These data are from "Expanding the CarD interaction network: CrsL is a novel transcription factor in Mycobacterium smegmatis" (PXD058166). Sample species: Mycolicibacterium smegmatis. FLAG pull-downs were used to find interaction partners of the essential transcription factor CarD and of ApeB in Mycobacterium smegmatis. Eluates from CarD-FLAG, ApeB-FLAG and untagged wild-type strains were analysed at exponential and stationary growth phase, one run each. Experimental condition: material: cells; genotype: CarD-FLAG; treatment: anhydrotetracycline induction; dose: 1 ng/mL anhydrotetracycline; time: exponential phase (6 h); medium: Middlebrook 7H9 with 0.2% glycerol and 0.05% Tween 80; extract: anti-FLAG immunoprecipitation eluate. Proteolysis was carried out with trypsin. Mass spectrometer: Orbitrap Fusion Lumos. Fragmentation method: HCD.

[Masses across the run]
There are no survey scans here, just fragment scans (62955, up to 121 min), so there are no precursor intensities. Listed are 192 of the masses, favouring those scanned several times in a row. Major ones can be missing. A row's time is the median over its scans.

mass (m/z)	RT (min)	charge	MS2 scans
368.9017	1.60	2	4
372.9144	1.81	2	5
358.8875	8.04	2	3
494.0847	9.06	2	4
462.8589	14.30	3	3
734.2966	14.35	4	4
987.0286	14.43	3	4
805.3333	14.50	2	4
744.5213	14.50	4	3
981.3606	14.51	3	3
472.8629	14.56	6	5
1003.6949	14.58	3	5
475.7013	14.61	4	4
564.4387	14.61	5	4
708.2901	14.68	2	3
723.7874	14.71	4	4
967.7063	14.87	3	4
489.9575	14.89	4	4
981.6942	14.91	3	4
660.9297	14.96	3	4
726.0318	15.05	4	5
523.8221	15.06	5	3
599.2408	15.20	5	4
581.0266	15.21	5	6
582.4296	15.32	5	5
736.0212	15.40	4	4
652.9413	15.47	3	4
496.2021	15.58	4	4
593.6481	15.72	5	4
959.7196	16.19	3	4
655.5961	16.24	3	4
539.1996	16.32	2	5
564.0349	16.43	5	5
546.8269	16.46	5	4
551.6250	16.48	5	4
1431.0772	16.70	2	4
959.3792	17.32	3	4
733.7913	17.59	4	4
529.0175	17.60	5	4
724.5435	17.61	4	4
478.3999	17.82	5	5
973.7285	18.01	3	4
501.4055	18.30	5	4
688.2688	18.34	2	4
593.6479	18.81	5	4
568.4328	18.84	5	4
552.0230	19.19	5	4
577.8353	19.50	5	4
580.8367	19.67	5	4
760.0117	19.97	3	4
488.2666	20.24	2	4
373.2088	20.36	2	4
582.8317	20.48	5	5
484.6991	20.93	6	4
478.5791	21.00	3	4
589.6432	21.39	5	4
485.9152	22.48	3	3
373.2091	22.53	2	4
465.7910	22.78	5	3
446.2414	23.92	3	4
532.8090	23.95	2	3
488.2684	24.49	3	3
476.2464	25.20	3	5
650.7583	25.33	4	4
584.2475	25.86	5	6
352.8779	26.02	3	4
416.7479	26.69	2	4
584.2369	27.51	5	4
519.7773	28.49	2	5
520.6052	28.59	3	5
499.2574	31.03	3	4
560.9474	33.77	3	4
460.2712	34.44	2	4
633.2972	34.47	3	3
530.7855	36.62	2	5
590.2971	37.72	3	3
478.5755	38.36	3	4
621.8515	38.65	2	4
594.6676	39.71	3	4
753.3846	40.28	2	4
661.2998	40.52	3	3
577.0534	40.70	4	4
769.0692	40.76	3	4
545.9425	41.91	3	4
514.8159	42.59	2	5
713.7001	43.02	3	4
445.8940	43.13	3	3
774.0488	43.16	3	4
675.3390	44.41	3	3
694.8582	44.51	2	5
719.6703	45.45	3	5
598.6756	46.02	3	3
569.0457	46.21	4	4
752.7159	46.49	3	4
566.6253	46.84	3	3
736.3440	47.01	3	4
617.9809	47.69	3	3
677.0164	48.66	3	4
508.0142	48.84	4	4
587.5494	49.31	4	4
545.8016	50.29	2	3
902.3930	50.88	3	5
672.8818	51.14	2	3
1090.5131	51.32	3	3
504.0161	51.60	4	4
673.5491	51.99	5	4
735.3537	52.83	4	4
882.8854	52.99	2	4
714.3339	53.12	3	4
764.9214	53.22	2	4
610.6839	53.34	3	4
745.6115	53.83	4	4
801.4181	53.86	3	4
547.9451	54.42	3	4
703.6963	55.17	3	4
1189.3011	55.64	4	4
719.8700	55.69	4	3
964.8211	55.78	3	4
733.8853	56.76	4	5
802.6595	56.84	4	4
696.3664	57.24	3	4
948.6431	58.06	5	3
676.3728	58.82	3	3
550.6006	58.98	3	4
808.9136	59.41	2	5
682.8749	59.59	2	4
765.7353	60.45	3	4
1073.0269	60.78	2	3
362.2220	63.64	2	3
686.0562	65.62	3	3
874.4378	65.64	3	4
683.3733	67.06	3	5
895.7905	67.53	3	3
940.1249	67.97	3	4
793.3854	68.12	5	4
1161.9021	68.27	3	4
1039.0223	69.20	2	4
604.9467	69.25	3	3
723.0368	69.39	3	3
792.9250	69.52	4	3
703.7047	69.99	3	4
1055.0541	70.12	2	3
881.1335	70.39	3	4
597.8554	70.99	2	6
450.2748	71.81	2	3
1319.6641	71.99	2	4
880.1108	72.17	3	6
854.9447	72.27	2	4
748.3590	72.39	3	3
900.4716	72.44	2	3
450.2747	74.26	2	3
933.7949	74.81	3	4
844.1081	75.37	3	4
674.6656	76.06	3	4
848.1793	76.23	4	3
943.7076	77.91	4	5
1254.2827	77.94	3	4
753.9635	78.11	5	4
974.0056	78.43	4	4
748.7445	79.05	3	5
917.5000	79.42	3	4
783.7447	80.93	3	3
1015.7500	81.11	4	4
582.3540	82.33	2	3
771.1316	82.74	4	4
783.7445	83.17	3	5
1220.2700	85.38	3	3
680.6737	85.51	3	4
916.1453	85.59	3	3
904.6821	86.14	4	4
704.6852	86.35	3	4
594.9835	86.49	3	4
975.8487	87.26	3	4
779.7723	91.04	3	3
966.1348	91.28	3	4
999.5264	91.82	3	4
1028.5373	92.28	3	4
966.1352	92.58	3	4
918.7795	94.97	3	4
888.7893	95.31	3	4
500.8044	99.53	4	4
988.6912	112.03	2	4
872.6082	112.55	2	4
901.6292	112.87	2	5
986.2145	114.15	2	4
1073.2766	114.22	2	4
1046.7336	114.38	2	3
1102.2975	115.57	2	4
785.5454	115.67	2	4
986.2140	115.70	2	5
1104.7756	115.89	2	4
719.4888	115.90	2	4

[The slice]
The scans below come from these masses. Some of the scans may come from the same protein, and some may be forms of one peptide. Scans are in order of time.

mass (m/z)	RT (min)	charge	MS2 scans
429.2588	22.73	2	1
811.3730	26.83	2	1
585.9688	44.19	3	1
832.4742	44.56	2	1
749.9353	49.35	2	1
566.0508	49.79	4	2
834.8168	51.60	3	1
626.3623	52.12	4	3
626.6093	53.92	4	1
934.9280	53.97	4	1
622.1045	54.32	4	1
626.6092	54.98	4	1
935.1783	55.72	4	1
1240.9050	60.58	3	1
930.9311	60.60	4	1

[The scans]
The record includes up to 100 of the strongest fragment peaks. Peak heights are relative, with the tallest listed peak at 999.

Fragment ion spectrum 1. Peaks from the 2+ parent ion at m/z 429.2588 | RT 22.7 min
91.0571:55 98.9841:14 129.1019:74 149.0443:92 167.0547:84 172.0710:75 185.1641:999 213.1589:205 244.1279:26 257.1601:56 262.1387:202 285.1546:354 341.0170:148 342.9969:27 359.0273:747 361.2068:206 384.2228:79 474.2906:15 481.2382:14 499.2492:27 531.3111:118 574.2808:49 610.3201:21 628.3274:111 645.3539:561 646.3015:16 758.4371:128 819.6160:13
Sequence: VINGLVDK
Reliability: almost certain, 99%
Could also be: none close
Ions assigned:
mz,ion
129.1019,y(1)-H2O+
172.0710,int NG
185.1641,a(2)+
213.1589,b(2)+
244.1279,y(2)-H2O+
262.1387,y(2)+
285.1546,int ING
361.2068,y(3)+
384.2228,b(4)+
474.2906,y(4)+
531.3111,y(5)+
628.3274,y(6)-NH3+
645.3539,y(6)+
758.4371,y(7)+

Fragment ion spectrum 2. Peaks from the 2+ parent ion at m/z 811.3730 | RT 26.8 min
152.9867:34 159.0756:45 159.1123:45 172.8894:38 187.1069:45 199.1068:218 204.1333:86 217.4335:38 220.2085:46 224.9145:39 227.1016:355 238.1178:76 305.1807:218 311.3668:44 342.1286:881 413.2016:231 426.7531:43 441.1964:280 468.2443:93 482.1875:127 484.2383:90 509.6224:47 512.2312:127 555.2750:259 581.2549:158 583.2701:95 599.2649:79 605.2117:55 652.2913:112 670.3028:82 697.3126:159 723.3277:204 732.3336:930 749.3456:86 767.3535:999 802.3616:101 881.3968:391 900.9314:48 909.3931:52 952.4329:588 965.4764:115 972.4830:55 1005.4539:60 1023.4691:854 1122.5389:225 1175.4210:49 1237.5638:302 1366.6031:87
Sequence: GTPEDVAANPDSYTGK
Reliability: almost certain, 99%
Could also be: none close
Ions assigned:
mz,ion
159.0756,b(2)+
187.1069,y(2)-NH3+
199.1068,int TP
204.1333,y(2)+
227.1016,int PE
238.1178,b(3)-H2O+
305.1807,y(3)+
342.1286,int PED
441.1964,int PEDV
468.2443,y(4)+
482.1875,b(5)-H2O+
512.2312,int PEDVA
555.2750,y(5)+
581.2549,b(6)-H2O+
583.2701,int PEDVAA
599.2649,b(6)+
652.2913,b(7)-H2O+
670.3028,b(7)+
723.3277,b(8)-H2O+
732.3336,y(14)++
749.3456,y(7)-H2O+
767.3535,y(7)+
802.3616,p-H2O++
881.3968,y(8)+
952.4329,b(10)+
1005.4539,y(10)-H2O+
1023.4691,y(10)+
1122.5389,y(11)+
1237.5638,y(12)+
1366.6031,y(13)+

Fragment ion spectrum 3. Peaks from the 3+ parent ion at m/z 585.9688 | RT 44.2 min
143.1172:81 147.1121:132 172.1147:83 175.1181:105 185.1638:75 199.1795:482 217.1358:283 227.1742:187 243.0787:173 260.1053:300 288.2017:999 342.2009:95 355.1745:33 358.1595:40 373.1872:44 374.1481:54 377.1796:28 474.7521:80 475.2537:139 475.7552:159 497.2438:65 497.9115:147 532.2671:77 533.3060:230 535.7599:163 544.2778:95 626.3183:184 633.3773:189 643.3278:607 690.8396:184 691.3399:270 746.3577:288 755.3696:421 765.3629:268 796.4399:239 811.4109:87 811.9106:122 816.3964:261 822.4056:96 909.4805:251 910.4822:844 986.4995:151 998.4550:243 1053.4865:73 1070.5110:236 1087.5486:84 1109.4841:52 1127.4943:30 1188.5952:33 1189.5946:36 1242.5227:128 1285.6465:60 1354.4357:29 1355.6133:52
Sequence: ILDEPTTGLHFEDIR
Reliability: almost certain, 99%
Could also be: none close
Ions assigned:
mz,ion
175.1181,y(1)+
199.1795,a(2)+
227.1742,b(2)+
288.2017,y(2)+
342.2009,b(3)+
358.1595,int LDE
532.2671,y(4)+
535.7599,y(9)-NH3++
544.2778,y(9)++
643.3278,y(11)++
765.3629,y(13)++
816.3964,y(6)+
986.4995,y(8)+
1087.5486,y(9)+
1188.5952,y(10)+
1189.5946,y(10)+ isotope
1285.6465,y(11)+

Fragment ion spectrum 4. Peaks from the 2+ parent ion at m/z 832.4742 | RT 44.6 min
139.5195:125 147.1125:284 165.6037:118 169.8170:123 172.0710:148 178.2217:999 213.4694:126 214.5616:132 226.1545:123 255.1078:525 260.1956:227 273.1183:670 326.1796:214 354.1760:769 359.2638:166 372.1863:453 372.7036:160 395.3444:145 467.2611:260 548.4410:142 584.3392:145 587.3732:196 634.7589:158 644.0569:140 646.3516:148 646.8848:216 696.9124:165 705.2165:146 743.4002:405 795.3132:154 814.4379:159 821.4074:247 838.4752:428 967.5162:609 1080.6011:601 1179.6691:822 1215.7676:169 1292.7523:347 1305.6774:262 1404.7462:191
Sequence: GNTVIVIEHNLDVIK
Reliability: almost certain, 99%
Could also be: none close
Ions assigned:
mz,ion
147.1125,y(1)+
172.0710,b(2)+
255.1078,b(3)-H2O+
260.1956,y(2)+
273.1183,b(3)+
354.1760,b(4)-H2O+
359.2638,y(3)+
372.1863,b(4)+
467.2611,b(5)-H2O+
584.3392,b(6)+
587.3732,y(5)+
646.8848,y(11)++
838.4752,y(7)+
967.5162,y(8)+
1080.6011,y(9)+
1179.6691,y(10)+
1292.7523,y(11)+
1305.6774,b(12)+
1404.7462,b(13)+

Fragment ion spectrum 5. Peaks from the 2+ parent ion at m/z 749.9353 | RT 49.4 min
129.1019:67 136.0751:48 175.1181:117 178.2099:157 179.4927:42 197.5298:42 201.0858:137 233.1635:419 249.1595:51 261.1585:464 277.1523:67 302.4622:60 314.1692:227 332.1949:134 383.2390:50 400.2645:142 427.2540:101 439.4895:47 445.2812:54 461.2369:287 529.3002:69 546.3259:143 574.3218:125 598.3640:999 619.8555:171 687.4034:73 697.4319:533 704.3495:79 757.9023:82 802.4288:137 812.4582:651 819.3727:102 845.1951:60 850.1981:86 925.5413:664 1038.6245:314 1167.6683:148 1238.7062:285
Sequence: FLAELLDVPTPKR
Reliability: almost certain, 99%
Could also be: none close
Ions assigned:
mz,ion
175.1181,y(1)+
201.0858,int AE
233.1635,a(2)+
261.1585,b(2)+
314.1692,int LAE
332.1949,b(3)+
383.2390,y(3)-NH3+
400.2645,y(3)+
427.2540,int LAEL
461.2369,b(4)+
546.3259,a(5)+
574.3218,b(5)+
598.3640,y(5)+
619.8555,y(11)++
687.4034,b(6)+
697.4319,y(6)+
802.4288,b(7)+
812.4582,y(7)+
925.5413,y(8)+
1038.6245,y(9)+
1167.6683,y(10)+
1238.7062,y(11)+

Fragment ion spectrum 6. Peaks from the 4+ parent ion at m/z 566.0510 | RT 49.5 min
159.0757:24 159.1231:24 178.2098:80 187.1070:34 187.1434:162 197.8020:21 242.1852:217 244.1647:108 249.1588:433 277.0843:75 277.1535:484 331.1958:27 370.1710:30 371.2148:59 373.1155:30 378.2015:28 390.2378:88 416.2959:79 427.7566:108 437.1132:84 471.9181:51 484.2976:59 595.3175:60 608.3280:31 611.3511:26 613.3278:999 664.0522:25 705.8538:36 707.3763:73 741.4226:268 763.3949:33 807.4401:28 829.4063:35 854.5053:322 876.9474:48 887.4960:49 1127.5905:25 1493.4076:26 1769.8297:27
Sequence: TIYILDEPTTGLHFEDIRK
Reliability: highly likely, 90%
Could also be: none close
Ions assigned:
mz,ion
187.1434,a(2)+
378.2015,b(3)+
416.2959,y(3)+
471.9181,y(12)+++
608.3280,y(10)++
707.3763,y(12)++
763.3949,y(13)-NH3++
807.4401,y(6)+
829.4063,y(14)++
876.9474,y(15)-H2O++

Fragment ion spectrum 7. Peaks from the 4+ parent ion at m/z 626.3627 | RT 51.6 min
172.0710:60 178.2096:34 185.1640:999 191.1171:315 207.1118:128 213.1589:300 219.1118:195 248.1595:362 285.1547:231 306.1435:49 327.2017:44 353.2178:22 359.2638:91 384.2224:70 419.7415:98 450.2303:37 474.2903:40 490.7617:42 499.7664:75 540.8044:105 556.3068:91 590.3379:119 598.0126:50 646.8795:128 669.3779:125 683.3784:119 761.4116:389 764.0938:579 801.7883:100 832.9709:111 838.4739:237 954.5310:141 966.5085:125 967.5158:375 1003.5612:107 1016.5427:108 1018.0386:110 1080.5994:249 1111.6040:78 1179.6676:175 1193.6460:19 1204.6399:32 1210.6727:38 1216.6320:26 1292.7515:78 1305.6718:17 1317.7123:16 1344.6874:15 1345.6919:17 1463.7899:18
Against scan 4, this peptide measures about 838.49 Da heavier. The peaks in common include scan 4's y(3)+, y(7)+, y(8)+, y(9)+, y(10)+, y(11)+ and y(11)++. Moved by the same mass: scan 4's b(3)+ to 1111.6040 (b(11)+ here), b(4)+ to 1210.6727 (b(12)+ here).
Sequence: VINGLVDKGNTVIVIEHNLDVIK
Reliability: almost certain, 99%
Could also be: none close
Ions assigned:
mz,ion
172.0710,int NG
185.1640,a(2)+
213.1589,b(2)+
285.1547,int ING
327.2017,b(3)+
359.2638,y(3)+
384.2224,b(4)+
419.7415,y(7)++
474.2903,y(4)+
540.8044,y(9)++
556.3068,b(11)++
590.3379,y(10)++
598.0126,y(16)+++
646.8795,y(11)++
669.3779,y(18)+++
764.0938,y(21)+++
801.7883,y(22)+++
832.9709,b(16)++
838.4739,y(7)+
967.5158,y(8)+
1003.5612,y(18)++
1080.5994,y(9)+
1111.6040,b(11)+
1179.6676,y(10)+
1193.6460,b(12)-NH3+
1210.6727,b(12)+
1292.7515,y(11)+

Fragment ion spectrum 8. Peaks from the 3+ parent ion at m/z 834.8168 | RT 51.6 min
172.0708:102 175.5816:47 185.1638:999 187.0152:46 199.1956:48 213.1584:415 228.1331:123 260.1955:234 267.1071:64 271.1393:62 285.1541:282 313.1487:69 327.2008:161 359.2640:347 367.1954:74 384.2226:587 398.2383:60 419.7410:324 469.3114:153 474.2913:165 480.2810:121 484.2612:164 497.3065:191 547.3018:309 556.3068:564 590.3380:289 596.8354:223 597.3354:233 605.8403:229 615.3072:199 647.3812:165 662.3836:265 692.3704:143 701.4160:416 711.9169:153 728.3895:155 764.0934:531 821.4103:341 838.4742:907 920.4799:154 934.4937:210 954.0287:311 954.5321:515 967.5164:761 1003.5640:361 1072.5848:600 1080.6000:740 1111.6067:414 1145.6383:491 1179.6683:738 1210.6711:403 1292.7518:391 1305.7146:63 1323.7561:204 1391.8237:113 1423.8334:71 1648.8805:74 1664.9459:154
Same neutral mass as scan 7, at another charge and at about the same time. Recurring here: that scan's y(7)++, y(8)+, y(9)+, y(10)+, y(10)++, y(11)+, y(18)++ and y(21)+++.
Sequence: VINGLVDKGNTVIVIEHNLDVIK
Reliability: almost certain, 99%
Could also be: none close
Ions assigned:
mz,ion
172.0708,int NG
185.1638,a(2)+
213.1584,b(2)+
228.1331,int IN
260.1955,y(2)+
267.1071,int EH
285.1541,int ING
327.2008,b(3)+
359.2640,y(3)+
367.1954,b(4)-NH3+
384.2226,b(4)+
398.2383,int INGL
419.7410,y(7)++
469.3114,a(5)+
474.2913,y(4)+
480.2810,b(5)-NH3+
484.2612,y(8)++
497.3065,b(5)+
547.3018,b(11)-H2O++
556.3068,b(11)++
590.3380,y(10)++
596.8354,b(12)-H2O++
597.3354,b(12)-H2O++ isotope
605.8403,b(12)++
662.3836,b(13)++
701.4160,y(6)+
711.9169,b(14)++
764.0934,y(21)+++
838.4742,y(7)+
954.0287,y(17)++
954.5321,y(17)++ isotope
967.5164,y(8)+
1003.5640,y(18)++
1072.5848,b(20)++
1080.6000,y(9)+
1111.6067,b(11)+
1145.6383,y(21)++
1179.6683,y(10)+
1210.6711,b(12)+
1292.7518,y(11)+
1323.7561,b(13)+
1391.8237,y(12)+
1664.9459,b(16)+

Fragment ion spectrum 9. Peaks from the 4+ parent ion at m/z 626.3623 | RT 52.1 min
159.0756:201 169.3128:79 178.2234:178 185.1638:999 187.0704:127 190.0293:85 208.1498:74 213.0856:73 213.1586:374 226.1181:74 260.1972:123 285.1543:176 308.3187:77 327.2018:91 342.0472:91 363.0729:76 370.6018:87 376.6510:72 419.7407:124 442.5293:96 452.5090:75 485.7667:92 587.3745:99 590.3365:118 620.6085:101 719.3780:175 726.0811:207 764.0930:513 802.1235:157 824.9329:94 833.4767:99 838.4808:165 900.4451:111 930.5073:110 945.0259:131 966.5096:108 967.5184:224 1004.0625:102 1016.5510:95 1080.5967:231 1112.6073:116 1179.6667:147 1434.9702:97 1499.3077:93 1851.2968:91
The same precursor as scan 7. Recurring here: scan 7's b(3)+, y(7)+, y(7)++, y(8)+, y(9)+, y(10)+, y(10)++ and y(21)+++.
Sequence: VINGLVDKGNTVIVIEHNLDVIK
Reliability: highly likely, 90%
Could also be: none close
Ions assigned:
mz,ion
185.1638,a(2)+
213.1586,b(2)+
260.1972,y(2)+
285.1543,int ING
327.2018,b(3)+
419.7407,y(7)++
587.3745,y(5)+
590.3365,y(10)++
726.0811,y(20)+++
764.0930,y(21)+++
838.4808,y(7)+
945.0259,y(17)-H2O++
967.5184,y(8)+
1080.5967,y(9)+
1179.6667,y(10)+

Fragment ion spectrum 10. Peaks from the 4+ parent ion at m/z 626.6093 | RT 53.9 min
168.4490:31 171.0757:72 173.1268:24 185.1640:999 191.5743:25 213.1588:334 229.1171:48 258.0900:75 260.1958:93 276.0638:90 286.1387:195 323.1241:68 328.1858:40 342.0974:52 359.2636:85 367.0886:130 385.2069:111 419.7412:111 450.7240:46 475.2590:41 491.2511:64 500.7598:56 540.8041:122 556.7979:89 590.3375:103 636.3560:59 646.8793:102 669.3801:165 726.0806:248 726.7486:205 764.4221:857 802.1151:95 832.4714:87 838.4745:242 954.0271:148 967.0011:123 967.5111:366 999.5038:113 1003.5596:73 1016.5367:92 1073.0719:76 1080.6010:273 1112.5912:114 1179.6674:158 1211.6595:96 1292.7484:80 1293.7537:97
Compared with scan 8, this peptide measures about 0.98 Da heavier. The peaks in common include that scan's y(7)++, y(8)+, y(9)+, y(10)+, y(10)++, y(11)+, y(17)++ and y(18)++. Moved by the same mass, divided by the ion's charge: scan 8's b(3)+ to 328.1858, b(4)+ to 385.2069, b(11)+ to 1112.5912, b(11)++ to 556.7979, b(12)+ to 1211.6595.
Sequence: VIN[+0.9840]GLVDKGNTVIVIEHNLDVIK
Reliability: almost certain, 98%
Could also be: none close
Ions assigned:
mz,ion
185.1640,a(2)+
213.1588,b(2)+
229.1171,int IN[+0.9840]
260.1958,y(2)+
286.1387,int IN[+0.9840]G
328.1858,b(3)+
359.2636,y(3)+
385.2069,b(4)+
419.7412,y(7)++
475.2590,y(8)-H2O++
540.8041,y(9)++
556.7979,b(11)++
590.3375,y(10)++
636.3560,y(17)+++
646.8793,y(11)++
669.3801,y(18)+++
726.0806,y(20)+++
764.4221,y(21)+++
802.1151,y(22)+++
832.4714,y(15)++
838.4745,y(7)+
954.0271,y(17)++
967.5111,y(8)+
1003.5596,y(18)++
1073.0719,b(20)++
1080.6010,y(9)+
1112.5912,b(11)+
1179.6674,y(10)+
1211.6595,b(12)+
1292.7484,y(11)+
1293.7537,y(11)+ isotope

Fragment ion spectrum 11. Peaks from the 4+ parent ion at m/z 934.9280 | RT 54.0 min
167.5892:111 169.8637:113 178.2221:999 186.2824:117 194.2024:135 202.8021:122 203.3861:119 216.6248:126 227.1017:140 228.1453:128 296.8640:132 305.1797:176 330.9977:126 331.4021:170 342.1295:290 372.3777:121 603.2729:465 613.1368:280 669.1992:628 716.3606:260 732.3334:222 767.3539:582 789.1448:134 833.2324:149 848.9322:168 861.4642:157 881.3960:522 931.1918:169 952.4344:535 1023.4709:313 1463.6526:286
Against scan 2, this peptide measures about 2114.95 Da heavier. Recurring here: that scan's y(3)+, y(7)+, y(8)+, y(10)+ and y(14)++.
Sequence: TSDWIIDM[+15.9949]GPEGGAGGGTVVAQGTPEDVAANPDSYTGK
Reliability: about even, 60%
Could also be: none close
Ions assigned:
mz,ion
227.1017,int PE
305.1797,y(3)+
342.1295,int PED
603.2729,b(5)+
716.3606,b(6)+
732.3334,y(14)++
767.3539,y(7)+
881.3960,y(8)+
952.4344,y(9)+
1023.4709,y(10)+
1463.6526,y(14)+

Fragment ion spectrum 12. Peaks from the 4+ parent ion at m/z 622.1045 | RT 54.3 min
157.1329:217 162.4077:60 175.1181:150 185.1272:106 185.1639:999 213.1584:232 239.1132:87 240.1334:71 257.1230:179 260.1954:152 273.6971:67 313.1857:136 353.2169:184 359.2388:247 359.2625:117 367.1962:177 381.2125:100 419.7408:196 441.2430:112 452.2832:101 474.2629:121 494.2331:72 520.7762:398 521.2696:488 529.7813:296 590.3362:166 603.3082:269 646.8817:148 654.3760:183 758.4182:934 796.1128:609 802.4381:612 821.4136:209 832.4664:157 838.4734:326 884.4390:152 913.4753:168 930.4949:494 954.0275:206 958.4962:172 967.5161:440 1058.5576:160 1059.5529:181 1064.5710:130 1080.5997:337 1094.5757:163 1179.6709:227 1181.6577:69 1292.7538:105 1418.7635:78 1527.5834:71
Against scan 9, the neutral mass is about 17.03 Da lighter. The peaks in common include scan 9's b(2)+, y(2)+, y(7)+, y(7)++, y(8)+, y(9)+, y(10)+ and y(10)++. Shifted by that mass, divided by the ion's charge: scan 9's y(21)+++ to 758.4182.
Sequence: VIN[-17.0265]GLVDKGNTVIVIEHNLDVIK
Reliability: more likely than not, 70%
Could also be: none close
Ions assigned:
mz,ion
185.1639,a(2)+
213.1584,b(2)+
260.1954,y(2)+
359.2625,y(3)+
367.1962,b(4)+
381.2125,int IN[-17.0265]GL
419.7408,y(7)++
494.2331,int IEHN
590.3362,y(10)++
646.8817,y(11)++
758.4182,y(21)+++
796.1128,y(22)+++
832.4664,y(15)++
838.4734,y(7)+
954.0275,y(17)++
967.5161,y(8)+
1080.5997,y(9)+
1094.5757,b(11)+
1179.6709,y(10)+
1292.7538,y(11)+

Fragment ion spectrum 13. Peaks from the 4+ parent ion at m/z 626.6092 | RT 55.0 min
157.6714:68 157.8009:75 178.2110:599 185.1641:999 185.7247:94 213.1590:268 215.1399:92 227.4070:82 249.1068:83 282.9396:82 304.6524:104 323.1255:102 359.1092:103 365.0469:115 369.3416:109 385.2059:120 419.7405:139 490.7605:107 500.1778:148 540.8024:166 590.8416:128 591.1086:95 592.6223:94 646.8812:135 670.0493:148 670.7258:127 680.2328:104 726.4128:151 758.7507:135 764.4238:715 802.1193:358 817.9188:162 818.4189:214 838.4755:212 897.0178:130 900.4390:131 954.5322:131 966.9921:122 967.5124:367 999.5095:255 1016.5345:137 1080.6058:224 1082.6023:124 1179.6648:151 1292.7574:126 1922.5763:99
Same precursor as scan 10. The peaks in common include scan 10's y(8)+, y(9)+, y(9)++, y(10)+, y(11)+, y(11)++, y(21)+++ and y(22)+++.
Sequence: VIN[+0.9840]GLVDKGNTVIVIEHNLDVIK
Reliability: more likely than not, 70%
Could also be: VINGLVDKGN[+0.9840]TVIVIEHNLDVIK - less likely, 20%
Positional isomers that this scan does not fully resolve.
Ions assigned, assuming the first:
mz,ion
185.1641,a(2)+
213.1590,b(2)+
385.2059,b(4)+
419.7405,y(7)++
540.8024,y(9)++
646.8812,y(11)++
764.4238,y(21)+++
802.1193,y(22)+++
838.4755,y(7)+
967.5124,y(8)+
1080.6058,y(9)+
1179.6648,y(10)+
1292.7574,y(11)+

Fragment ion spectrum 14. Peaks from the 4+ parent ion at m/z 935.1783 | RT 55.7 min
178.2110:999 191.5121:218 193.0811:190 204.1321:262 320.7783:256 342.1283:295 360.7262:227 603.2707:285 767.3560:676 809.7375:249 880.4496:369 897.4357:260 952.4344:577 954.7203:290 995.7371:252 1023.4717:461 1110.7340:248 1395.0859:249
Sequence: TSDWIIDM[+15.9949]GPEGGAGGGTVVAQGTPEDVAANPDSYTGK via the M+1 peak
Reliability: about even, 55%
Could also be: none close
Ions assigned:
mz,ion
204.1321,y(2)+
342.1283,int PED
603.2707,b(5)+
767.3560,y(7)+
952.4344,y(9)+
1023.4717,y(10)+

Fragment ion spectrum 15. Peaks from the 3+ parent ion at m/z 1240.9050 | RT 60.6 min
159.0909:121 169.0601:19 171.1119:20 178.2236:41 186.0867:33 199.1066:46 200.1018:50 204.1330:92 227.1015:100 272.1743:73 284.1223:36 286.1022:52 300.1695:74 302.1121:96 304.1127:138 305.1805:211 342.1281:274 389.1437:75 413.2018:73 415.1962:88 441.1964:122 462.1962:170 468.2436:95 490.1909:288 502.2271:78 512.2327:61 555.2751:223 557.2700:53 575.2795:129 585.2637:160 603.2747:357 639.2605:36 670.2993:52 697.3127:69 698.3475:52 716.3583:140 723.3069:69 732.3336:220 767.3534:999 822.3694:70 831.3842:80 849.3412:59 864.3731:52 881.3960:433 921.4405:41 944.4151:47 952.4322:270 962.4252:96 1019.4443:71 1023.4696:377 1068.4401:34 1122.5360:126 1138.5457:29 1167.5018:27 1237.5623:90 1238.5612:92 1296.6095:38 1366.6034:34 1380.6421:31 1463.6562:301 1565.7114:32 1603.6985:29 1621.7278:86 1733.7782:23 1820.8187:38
Relative to scan 2, this peptide measures about 2098.96 Da heavier. Recurring here: scan 2's y(5)+, y(7)+, y(8)+, y(10)+, y(11)+, y(12)+, y(13)+ and y(14)++.
Sequence: TSDWIIDMGPEGGAGGGTVVAQGTPEDVAANPDSYTGK
Reliability: almost certain, 99%
Could also be: none close
Ions assigned:
mz,ion
159.0909,Imm-W
171.1119,int VA
186.0867,int QG
199.1066,int TP
200.1018,int AQ
204.1330,y(2)+
227.1015,int PE
272.1743,int WI-CO
284.1223,int GPE
286.1022,b(3)-H2O+
300.1695,int WI
302.1121,int DW
304.1127,b(3)+
305.1805,y(3)+
342.1281,int PED
389.1437,int SDW
415.1962,int DWI
441.1964,int PEDV
462.1962,a(4)+
468.2436,y(4)+
490.1909,b(4)+
502.2271,int SDWI
512.2327,y(10)++
555.2751,y(5)+
575.2795,a(5)+
585.2637,b(5)-H2O+
603.2747,b(5)+
670.2993,y(6)+
698.3475,b(6)-H2O+
716.3583,b(6)+
732.3336,y(14)++
767.3534,y(7)+
831.3842,b(7)+
864.3731,y(8)-NH3+
881.3960,y(8)+
944.4151,b(8)-H2O+
952.4322,y(9)+
962.4252,b(8)+
1019.4443,b(9)+
1023.4696,y(10)+
1122.5360,y(11)+
1237.5623,y(12)+
1238.5612,y(12)+ isotope
1366.6034,y(13)+
1463.6562,y(14)+
1621.7278,y(16)+
1820.8187,y(18)+

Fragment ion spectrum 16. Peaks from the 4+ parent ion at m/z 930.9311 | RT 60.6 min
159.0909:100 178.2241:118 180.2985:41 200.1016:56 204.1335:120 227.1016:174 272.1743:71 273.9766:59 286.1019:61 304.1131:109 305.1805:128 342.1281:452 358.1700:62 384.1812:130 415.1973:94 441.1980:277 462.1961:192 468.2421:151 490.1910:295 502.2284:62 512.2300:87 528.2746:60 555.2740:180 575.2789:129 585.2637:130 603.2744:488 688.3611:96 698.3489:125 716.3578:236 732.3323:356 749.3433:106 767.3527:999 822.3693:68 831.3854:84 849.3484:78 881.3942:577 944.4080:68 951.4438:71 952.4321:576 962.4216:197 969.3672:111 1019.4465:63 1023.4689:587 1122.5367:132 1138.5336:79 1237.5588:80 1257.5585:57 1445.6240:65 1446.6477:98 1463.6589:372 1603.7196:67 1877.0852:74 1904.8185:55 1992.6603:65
The same neutral mass as scan 15, at another charge and at about the same time. Recurring here: scan 15's y(7)+, y(8)+, y(9)+, y(10)+, y(11)+, y(12)+, y(14)+ and y(14)++.
Sequence: TSDWIIDMGPEGGAGGGTVVAQGTPEDVAANPDSYTGK
Reliability: highly likely, 90%
Could also be: none close
Ions assigned:
mz,ion
159.0909,Imm-W
200.1016,int AQ
204.1335,y(2)+
227.1016,int PE
286.1019,b(3)-H2O+
304.1131,b(3)+
305.1805,y(3)+
342.1281,int PED
358.1700,int AQGT
384.1812,y(7)++
415.1973,int DWI
441.1980,y(8)++
462.1961,a(4)+
468.2421,y(4)+
490.1910,b(4)+
502.2284,int SDWI
512.2300,int PEDVA
555.2740,y(5)+
575.2789,a(5)+
585.2637,b(5)-H2O+
603.2744,b(5)+
688.3611,a(6)+
698.3489,b(6)-H2O+
716.3578,b(6)+
732.3323,y(14)++
749.3433,y(7)-H2O+
767.3527,y(7)+
831.3854,b(7)+
881.3942,y(8)+
944.4080,b(8)-H2O+
951.4438,y(19)-H2O++
952.4321,y(9)+
962.4216,b(8)+
1019.4465,b(9)+
1023.4689,y(10)+
1122.5367,y(11)+
1237.5588,y(12)+
1463.6589,y(14)+
1603.7196,y(16)-H2O+

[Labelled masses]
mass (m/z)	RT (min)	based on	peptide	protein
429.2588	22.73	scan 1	VINGLVDK	uvrA
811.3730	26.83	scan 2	GTPEDVAANPDSYTGK	uvrA
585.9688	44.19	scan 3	ILDEPTTGLHFEDIR	uvrA
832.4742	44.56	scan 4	GNTVIVIEHNLDVIK	uvrA
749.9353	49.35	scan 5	FLAELLDVPTPKR	uvrA
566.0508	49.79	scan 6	TIYILDEPTTGLHFEDIRK	uvrA
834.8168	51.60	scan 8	VINGLVDKGNTVIVIEHNLDVIK	uvrA
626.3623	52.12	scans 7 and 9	VINGLVDKGNTVIVIEHNLDVIK	uvrA
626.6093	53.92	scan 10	VIN[+0.9840]GLVDKGNTVIVIEHNLDVIK	uvrA
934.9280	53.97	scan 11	TSDWIIDM[+15.9949]GPEGGAGGGTVVAQGTPEDVAANPDSYTGK (uncertain)	uvrA, if the peptide is right
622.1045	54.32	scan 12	VIN[-17.0265]GLVDKGNTVIVIEHNLDVIK (uncertain)	uvrA, if the peptide is right
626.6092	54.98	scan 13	VIN[+0.9840]GLVDKGNTVIVIEHNLDVIK (site uncertain)	uvrA
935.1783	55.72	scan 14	TSDWIIDM[+15.9949]GPEGGAGGGTVVAQGTPEDVAANPDSYTGK via the M+1 peak (uncertain)	uvrA, if the peptide is right
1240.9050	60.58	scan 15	TSDWIIDMGPEGGAGGGTVVAQGTPEDVAANPDSYTGK	uvrA
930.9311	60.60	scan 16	TSDWIIDMGPEGGAGGGTVVAQGTPEDVAANPDSYTGK	uvrA

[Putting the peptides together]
- Scans 1, 2, 3, 4, 5, 6, 7, 8, 9, 10, 13, 15 and 16: 8 peptides of UvrABC system protein A (uvrA, A0QYW4). These scans cover residues 862-880 and 884-957 of its 964 residues. Scans 11, 12 and 14 may belong here too.